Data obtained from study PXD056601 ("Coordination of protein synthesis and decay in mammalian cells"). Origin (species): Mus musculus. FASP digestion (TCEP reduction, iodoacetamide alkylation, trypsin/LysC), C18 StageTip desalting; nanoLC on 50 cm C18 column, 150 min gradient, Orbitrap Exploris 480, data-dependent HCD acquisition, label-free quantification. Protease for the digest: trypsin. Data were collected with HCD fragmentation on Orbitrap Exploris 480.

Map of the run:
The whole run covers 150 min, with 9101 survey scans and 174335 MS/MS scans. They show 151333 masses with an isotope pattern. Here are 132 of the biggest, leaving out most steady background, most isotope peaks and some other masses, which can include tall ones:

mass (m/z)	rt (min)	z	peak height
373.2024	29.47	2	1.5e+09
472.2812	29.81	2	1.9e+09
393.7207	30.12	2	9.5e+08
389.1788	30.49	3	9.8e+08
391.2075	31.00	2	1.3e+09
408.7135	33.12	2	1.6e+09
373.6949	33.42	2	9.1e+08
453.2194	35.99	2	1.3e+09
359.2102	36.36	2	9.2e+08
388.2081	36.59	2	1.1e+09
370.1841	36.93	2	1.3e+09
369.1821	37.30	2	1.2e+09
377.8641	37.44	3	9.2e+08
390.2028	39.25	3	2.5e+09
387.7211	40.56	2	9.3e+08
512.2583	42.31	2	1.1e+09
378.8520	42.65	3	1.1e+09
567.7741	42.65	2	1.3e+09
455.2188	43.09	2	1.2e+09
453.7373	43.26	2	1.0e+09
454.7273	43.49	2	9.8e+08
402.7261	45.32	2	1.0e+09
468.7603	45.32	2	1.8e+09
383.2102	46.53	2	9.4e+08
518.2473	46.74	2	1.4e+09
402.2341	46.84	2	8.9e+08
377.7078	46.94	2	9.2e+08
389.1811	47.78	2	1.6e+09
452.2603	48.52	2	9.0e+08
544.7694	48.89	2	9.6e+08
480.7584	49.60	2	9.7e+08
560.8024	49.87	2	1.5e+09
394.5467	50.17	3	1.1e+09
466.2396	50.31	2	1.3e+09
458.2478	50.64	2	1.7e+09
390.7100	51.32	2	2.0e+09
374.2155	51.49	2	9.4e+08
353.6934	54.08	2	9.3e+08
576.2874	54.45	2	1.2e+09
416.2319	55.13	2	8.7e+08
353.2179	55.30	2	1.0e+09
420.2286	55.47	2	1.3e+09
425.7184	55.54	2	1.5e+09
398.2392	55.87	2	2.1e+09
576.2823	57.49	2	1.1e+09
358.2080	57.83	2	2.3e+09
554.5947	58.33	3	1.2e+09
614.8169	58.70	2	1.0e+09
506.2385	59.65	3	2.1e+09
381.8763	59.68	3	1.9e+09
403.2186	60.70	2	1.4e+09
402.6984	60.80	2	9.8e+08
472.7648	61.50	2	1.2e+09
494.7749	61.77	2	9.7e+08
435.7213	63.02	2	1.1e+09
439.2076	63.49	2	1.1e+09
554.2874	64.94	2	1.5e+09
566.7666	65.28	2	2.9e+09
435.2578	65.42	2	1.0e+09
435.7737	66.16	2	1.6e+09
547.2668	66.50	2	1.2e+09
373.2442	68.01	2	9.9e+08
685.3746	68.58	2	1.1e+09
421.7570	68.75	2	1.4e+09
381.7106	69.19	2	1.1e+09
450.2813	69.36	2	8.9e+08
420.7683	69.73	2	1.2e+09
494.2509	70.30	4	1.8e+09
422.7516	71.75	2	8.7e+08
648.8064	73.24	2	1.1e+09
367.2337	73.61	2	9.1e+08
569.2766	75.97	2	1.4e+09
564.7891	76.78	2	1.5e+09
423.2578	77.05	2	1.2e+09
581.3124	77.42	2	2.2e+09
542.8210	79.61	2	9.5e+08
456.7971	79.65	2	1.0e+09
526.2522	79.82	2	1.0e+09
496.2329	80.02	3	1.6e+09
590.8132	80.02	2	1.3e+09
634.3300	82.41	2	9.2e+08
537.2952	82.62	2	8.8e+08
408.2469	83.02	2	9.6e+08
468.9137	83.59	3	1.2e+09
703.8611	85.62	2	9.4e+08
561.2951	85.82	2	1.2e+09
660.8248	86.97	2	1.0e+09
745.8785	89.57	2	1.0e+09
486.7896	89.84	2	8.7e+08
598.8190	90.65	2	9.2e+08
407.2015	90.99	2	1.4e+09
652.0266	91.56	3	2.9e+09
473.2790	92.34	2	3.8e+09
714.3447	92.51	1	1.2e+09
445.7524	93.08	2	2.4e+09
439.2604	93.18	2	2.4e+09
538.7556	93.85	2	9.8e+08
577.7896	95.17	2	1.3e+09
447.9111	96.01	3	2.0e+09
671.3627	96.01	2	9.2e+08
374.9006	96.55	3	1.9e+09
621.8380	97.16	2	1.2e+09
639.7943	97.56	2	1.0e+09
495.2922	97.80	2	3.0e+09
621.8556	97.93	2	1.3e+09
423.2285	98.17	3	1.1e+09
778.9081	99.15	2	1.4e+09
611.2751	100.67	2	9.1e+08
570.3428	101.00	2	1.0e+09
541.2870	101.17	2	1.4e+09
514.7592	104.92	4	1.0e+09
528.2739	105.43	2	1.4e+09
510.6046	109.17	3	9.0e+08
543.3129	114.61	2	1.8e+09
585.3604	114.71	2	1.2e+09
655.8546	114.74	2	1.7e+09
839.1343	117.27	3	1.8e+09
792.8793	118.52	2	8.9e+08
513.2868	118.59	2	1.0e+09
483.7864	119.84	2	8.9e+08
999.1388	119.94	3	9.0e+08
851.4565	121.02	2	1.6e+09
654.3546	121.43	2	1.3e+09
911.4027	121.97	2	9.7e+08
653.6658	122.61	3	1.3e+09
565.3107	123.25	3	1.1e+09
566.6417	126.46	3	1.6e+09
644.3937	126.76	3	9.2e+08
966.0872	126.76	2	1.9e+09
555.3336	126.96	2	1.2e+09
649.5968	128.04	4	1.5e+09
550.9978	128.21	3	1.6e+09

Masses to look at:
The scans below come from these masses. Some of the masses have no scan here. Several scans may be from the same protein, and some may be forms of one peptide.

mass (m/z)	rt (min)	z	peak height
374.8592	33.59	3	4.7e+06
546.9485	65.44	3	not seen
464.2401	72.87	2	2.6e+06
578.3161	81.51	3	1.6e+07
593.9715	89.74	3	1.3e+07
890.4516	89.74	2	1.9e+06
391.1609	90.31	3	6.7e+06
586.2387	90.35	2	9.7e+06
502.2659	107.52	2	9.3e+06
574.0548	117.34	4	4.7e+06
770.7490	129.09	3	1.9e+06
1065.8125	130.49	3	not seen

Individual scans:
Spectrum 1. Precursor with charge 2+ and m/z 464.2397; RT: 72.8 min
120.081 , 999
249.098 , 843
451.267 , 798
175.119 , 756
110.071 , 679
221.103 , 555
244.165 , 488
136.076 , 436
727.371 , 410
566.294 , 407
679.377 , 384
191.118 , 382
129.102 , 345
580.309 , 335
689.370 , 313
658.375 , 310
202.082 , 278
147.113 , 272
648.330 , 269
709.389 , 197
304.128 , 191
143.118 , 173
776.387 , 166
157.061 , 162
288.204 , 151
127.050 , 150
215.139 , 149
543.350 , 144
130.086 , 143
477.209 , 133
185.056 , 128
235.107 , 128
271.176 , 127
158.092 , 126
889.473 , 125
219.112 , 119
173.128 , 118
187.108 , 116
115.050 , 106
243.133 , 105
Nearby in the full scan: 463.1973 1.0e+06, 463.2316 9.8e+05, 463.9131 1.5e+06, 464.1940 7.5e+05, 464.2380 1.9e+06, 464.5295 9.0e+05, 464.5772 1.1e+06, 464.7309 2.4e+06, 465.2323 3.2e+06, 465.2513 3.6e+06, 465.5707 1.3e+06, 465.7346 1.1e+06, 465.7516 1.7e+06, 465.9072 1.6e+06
Match: [Gln->pyro-Glu]-QHLDYIR - 0.99
Fragment matches: H immonium 110.071 | Y immonium 136.076 | y1-NH3 158.092 | y1 175.119 | a2 221.103 | b2 249.098 | y2-NH3 271.176 | y2 288.204 | y3 451.267 | b4 477.209 | y4 566.294 | y5 679.377

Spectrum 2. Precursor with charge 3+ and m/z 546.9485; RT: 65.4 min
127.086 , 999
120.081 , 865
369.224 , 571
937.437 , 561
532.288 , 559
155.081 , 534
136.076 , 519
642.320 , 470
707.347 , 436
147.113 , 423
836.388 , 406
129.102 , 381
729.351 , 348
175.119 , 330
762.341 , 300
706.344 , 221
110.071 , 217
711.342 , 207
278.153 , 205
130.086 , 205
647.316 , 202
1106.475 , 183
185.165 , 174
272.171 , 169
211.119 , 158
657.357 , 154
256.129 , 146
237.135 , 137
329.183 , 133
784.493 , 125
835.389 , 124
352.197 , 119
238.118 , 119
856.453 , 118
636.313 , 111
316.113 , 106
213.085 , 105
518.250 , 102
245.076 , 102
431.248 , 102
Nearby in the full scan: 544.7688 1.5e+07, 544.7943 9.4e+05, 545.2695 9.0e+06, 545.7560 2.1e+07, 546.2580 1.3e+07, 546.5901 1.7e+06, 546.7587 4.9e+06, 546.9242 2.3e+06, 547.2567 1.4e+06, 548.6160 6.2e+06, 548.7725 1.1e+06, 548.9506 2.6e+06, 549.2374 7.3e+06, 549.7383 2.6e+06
Match: no confident match
Seems to contain ions of: ARPTTDSFDDYPPR (3+), giving y1 175.119 | y2 272.171 | y3 369.224 | y4 532.288 | b6 642.320 | y5 647.316 | b7 729.351 | y6 762.341 | b10 1106.475

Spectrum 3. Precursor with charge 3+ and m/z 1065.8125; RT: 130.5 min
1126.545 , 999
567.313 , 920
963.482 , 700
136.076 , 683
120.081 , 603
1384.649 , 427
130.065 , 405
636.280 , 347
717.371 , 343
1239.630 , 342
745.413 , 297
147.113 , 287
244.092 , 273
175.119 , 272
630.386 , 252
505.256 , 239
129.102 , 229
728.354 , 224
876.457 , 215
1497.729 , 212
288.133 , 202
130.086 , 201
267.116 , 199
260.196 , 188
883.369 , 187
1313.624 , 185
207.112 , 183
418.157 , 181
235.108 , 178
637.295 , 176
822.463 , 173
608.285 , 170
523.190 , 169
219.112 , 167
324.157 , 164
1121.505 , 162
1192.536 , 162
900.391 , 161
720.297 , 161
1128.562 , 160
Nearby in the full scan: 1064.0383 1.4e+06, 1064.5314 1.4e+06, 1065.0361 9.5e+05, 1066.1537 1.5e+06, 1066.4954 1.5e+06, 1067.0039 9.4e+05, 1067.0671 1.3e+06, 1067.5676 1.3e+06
Match: YMNNITYYFDNVSSNEIYSMDQELLK via the M+1 peak - 0.45 or YMNNITYYFDNVSSN[Deamidated]EIYSMDQELLK - 0.20 or YMNNITYYFDN[Deamidated]VSSNEIYSMDQELLK - 0.20
The extra dalton could be deamidation or an isotope peak.
Fragment matches (first sequence): F immonium 120.081 | y1-H2O 129.102 | y1-NH3 130.086 | Y immonium 136.076 | y1 147.113 | int. NE 244.092 | y2 260.196 | a2 267.116 | int. SSNE 418.157 | a5 608.285 | y5 630.386 | b5 636.280 | b6-NH3 720.297 | y6 745.413 | y7 876.457 | b7-NH3 883.369 | b7 900.391 | y8 963.482 | y9 1126.545 | y10 1239.630 | y23-H2O^2+ 1384.649

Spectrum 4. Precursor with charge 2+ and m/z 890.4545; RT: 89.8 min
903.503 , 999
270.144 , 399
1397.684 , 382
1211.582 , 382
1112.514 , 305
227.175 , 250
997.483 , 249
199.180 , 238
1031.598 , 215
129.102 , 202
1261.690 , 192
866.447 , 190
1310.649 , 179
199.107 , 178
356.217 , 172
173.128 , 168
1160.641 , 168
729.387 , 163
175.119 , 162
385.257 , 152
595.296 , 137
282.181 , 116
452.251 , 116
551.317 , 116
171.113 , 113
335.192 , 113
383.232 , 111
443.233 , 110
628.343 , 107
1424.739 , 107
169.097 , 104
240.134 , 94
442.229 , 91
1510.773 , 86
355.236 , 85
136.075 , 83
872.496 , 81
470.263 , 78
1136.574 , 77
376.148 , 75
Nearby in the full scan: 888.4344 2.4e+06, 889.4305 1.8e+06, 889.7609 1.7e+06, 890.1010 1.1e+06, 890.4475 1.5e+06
Match: TPALSVVDMHTGGEPLR - 0.99
Fragment matches: int. PA 169.097 | a2 171.113 | y1 175.119 | b2 199.107 | b3 270.144 | int. PAL 282.181 | a4 355.236 | b4 383.232 | y3 385.257 | b5-H2O 452.251 | b5 470.263 | b6-H2O 551.317 | y6 628.343 | y7 729.387 | y8 866.447 | y9 997.483 | y10 1112.514 | y11 1211.582 | y12 1310.649 | y13 1397.684 | y14 1510.773
Another precursor seems to contribute: LLEYTEKPLYQNLR (2+), giving b2 227.175 | b3 356.217 | y7 903.503 | y8 1031.598 | y9 1160.641 | y10 1261.690

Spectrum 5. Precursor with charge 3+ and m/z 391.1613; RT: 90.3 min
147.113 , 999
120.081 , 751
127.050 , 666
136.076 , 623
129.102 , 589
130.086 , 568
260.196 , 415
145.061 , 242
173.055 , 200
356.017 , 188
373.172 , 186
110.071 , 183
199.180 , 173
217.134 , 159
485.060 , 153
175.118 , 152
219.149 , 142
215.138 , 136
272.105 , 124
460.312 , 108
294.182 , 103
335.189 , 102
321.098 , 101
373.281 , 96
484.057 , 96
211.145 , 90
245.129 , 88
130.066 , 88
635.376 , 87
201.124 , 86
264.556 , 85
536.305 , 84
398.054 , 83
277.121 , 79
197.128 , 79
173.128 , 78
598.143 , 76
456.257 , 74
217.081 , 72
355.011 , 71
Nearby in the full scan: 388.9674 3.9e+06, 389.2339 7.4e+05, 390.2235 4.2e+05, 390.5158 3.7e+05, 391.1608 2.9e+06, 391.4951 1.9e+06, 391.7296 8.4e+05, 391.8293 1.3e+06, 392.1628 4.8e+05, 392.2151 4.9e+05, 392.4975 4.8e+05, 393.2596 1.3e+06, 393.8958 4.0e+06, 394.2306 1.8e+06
Match: GDEELDSLIK plus an iron(III) ion in place of three protons (+52.911 Da), site not determined - 0.90
Fragment matches: y1-H2O 129.102 | y1-NH3 130.086 | a2 145.061 | y1 147.113 | b2 173.055 | y2 260.196 | b3 355.011 | y3 373.281 | y4 460.312 | b4 484.057

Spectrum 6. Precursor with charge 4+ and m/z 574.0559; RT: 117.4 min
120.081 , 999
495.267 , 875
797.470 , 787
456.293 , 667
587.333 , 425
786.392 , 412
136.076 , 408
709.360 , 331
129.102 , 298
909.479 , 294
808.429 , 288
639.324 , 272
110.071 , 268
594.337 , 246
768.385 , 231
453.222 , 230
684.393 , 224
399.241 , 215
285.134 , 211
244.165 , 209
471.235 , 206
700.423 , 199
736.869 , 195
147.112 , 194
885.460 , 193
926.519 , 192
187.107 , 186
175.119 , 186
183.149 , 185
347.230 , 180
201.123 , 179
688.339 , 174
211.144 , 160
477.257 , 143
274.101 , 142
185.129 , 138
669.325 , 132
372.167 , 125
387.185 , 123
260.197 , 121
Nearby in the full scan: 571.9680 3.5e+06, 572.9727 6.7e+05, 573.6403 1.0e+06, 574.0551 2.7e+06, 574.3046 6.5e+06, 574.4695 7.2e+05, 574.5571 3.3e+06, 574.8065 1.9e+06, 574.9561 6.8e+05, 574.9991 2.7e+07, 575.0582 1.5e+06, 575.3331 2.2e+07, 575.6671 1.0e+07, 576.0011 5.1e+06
Match: FHSVPAFVLASDLTVDVPGHGK - 0.99
Fragment matches: H immonium 110.071 | F immonium 120.081 | y1-H2O 129.102 | y1 147.112 | int. LA 185.129 | y2-NH3 187.107 | int. TV 201.123 | int. ASD 274.101 | b2 285.134 | b3 372.167 | int. LASD 387.185 | b4-H2O 453.222 | b4 471.235 | y5 495.267 | y6 594.337 | b6 639.324 | y7 709.360 | b7-H2O 768.385 | b7 786.392 | y8 808.429 | b8 885.460 | y9 909.479
Another precursor seems to contribute: LKEAELLEPLMPAIR (3+), giving y1 175.119 | y4 456.293 | y5 587.333 | b6 684.393 | b7 797.470 | b8 926.519

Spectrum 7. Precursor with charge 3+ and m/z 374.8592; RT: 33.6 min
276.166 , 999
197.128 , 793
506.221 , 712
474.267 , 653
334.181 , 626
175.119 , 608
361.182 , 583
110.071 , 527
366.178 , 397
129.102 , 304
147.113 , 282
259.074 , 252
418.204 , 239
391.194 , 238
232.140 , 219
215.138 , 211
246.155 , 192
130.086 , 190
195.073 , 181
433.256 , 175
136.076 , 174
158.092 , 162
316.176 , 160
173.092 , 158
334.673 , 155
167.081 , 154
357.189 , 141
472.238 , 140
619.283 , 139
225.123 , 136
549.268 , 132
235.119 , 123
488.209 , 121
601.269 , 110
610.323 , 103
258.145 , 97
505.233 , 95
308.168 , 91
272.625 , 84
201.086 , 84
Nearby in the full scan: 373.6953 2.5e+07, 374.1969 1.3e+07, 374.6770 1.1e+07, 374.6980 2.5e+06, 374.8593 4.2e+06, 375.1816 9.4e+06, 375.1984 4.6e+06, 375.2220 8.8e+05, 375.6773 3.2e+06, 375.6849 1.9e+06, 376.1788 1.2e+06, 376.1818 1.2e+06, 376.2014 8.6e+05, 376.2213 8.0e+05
Match: HPVVAGGSGEGR - 0.99
Fragment matches: H immonium 110.071 | y1-NH3 158.092 | y1 175.119 | y2 232.140 | b2 235.119 | y6-H2O^2+ 272.625 | b3-H2O 316.176 | y3 361.182 | y4 418.204 | b4 433.256 | y5-NH3 488.209 | y5 505.233 | y7-H2O 601.269 | y7 619.283

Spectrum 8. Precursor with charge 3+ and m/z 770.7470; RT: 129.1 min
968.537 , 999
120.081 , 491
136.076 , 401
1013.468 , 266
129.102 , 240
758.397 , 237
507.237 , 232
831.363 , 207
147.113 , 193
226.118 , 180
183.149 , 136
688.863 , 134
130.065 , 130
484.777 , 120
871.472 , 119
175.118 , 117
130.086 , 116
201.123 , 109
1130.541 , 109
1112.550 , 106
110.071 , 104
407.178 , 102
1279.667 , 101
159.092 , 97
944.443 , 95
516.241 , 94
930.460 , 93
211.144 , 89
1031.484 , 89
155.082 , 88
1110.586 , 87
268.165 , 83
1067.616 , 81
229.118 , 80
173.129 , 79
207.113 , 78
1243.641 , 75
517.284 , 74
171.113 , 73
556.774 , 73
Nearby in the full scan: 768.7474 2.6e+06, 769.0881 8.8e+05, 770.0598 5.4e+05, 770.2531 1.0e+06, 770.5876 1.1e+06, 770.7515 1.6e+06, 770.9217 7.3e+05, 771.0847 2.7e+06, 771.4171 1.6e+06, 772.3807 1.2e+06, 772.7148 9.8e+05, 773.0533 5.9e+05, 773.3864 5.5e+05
Match: HGYDLSSAISVLVPLGGPVLC[Carbamidomethyl]R - 0.90
Fragment matches: H immonium 110.071 | Y immonium 136.076 | int. GP 155.082 | int. LG 171.113 | int. LS-CO 173.129 | y1 175.118 | int. PL-CO 183.149 | int. LS 201.123 | int. PL 211.144 | int. DL 229.118 | int. PLG 268.165 | b8-H2O^2+ 407.178 | y9^2+ 484.777 | b10-H2O^2+ 507.237 | b10^2+ 516.241 | b11-H2O^2+ 556.774 | y7 758.397 | b8 831.363 | y8 871.472 | b9 944.443 | y9 968.537 | b10-H2O 1013.468 | b10 1031.484 | y10 1067.616 | b11-H2O 1112.550 | b11 1130.541 | b12 1243.641

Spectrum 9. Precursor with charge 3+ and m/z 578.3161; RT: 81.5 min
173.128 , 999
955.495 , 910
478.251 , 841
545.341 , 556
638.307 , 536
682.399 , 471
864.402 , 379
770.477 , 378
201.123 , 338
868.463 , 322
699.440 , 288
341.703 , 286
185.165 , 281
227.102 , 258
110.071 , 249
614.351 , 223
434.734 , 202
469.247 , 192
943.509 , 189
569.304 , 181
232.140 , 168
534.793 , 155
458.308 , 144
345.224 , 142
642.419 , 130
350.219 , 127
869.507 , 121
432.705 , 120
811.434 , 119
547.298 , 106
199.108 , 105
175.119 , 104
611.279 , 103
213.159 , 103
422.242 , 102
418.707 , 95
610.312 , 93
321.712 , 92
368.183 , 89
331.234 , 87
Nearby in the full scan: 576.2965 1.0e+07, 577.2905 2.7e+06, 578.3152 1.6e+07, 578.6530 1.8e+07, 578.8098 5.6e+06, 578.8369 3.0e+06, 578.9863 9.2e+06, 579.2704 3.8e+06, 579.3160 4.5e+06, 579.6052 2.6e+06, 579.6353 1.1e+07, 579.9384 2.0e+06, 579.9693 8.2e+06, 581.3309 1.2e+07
Match: IVHAGC[Carbamidomethyl]PEVAGPTLLAK - 0.99
Fragment matches: H immonium 110.071 | a2 185.165 | y2-NH3 201.123 | b2 213.159 | y6^2+ 321.712 | y3 331.234 | b3 350.219 | b7^2+ 368.183 | b8^2+ 432.705 | a6 610.312 | b6 638.307 | y6 642.419 | y7 699.440 | y8 770.477 | b8 864.402

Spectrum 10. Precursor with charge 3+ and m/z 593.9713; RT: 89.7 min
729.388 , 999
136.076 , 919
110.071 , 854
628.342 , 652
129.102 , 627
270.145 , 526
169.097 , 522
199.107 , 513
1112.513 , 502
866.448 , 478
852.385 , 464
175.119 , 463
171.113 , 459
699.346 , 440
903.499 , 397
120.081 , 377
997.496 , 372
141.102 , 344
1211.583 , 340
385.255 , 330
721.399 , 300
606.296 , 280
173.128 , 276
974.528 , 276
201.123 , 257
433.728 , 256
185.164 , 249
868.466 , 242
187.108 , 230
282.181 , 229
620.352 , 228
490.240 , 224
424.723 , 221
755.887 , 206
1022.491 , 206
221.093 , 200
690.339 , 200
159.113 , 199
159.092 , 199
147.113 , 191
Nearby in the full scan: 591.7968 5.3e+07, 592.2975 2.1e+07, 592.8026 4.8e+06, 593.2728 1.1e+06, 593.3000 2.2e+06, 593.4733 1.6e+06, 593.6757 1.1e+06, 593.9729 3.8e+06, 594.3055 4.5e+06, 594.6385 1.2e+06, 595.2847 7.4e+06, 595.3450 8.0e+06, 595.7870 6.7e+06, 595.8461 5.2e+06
The same neutral mass as scan 4, in a different charge state and at about the same time. Shared peaks include that scan's y1, y3, y6, y7, y8, y9, y10 and y11.
Match: TPALSVVDMHTGGEPLR - 0.99
Fragment matches: H immonium 110.071 | int. PA-CO 141.102 | int. SV-CO 159.113 | int. PA 169.097 | a2 171.113 | int. LS-CO 173.128 | y1 175.119 | int. SV 187.108 | b2 199.107 | int. LS 201.123 | b3 270.145 | int. PAL 282.181 | y3 385.255 | y8-H2O^2+ 424.723 | y8^2+ 433.728 | y9-H2O^2+ 490.240 | y11^2+ 606.296 | y6 628.342 | y13-H2O^2+ 690.339 | y13^2+ 699.346 | y7 729.388 | y14^2+ 755.887 | y8 866.448 | y9 997.496 | y10 1112.513 | y11 1211.583

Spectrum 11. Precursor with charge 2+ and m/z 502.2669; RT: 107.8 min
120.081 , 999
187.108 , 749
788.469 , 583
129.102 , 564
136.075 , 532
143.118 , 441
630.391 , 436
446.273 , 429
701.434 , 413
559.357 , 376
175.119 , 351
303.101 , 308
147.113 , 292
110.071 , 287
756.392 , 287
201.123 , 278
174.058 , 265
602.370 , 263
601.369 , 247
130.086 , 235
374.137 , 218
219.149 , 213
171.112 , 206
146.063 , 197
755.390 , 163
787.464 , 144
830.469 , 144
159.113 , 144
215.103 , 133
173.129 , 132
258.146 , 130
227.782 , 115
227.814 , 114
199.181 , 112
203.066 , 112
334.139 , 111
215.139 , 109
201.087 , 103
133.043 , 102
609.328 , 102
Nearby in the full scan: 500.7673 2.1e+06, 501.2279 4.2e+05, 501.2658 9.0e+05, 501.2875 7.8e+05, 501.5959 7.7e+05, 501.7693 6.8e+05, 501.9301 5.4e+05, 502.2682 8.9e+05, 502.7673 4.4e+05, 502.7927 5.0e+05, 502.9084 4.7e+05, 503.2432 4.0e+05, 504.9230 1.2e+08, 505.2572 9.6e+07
Match: [Acetyl]-MEAALAVTR - 0.99
Fragment matches: a1 146.063 | b1 174.058 | y1 175.119 | b2 303.101 | b3 374.137 | y4 446.273 | y5 559.357 | y6 630.391 | y7 701.434 | y8 830.469

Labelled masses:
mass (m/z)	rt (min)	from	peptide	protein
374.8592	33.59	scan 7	HPVVAGGSGEGR	Larp1
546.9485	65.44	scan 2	unknown	-
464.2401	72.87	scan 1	[Gln->pyro-Glu]-QHLDYIR	L3hypdh
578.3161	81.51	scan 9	IVHAGC[Carbamidomethyl]PEVAGPTLLAK	L3hypdh
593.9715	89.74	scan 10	TPALSVVDMHTGGEPLR	L3hypdh
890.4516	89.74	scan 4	TPALSVVDMHTGGEPLR	L3hypdh
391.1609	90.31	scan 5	GDEELDSLIK + an iron(III) ion in place of three protons (+52.911 Da) (site open)	H2az1 (or a close relative)
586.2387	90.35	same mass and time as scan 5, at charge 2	GDEELDSLIK with an iron(III) ion in place of three protons (+52.911 Da) (unlocalised)	H2az1 (or a close relative)
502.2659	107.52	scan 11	[Acetyl]-MEAALAVTR	L3hypdh
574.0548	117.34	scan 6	FHSVPAFVLASDLTVDVPGHGK	L3hypdh
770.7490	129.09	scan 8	HGYDLSSAISVLVPLGGPVLC[Carbamidomethyl]R	Mta3
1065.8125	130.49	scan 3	YMNNITYYFDNVSSNEIYSMDQELLK via the M+1 peak (uncertain)	Larp1

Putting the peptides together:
- Scans 1, 4, 6, 9, 10 and 11: 5 peptides of Trans-L-3-hydroxyproline dehydratase (L3hypdh, Q9CXA2). These scans cover residues 1-9, 17-50, 56-62 and 159-180 of its 354 residues.
- Scans 3 and 7: 2 peptides of La-related protein 1 (Larp1, Q6ZQ58). These scans cover residues 354-379 and 1016-1027 of its 1072 residues.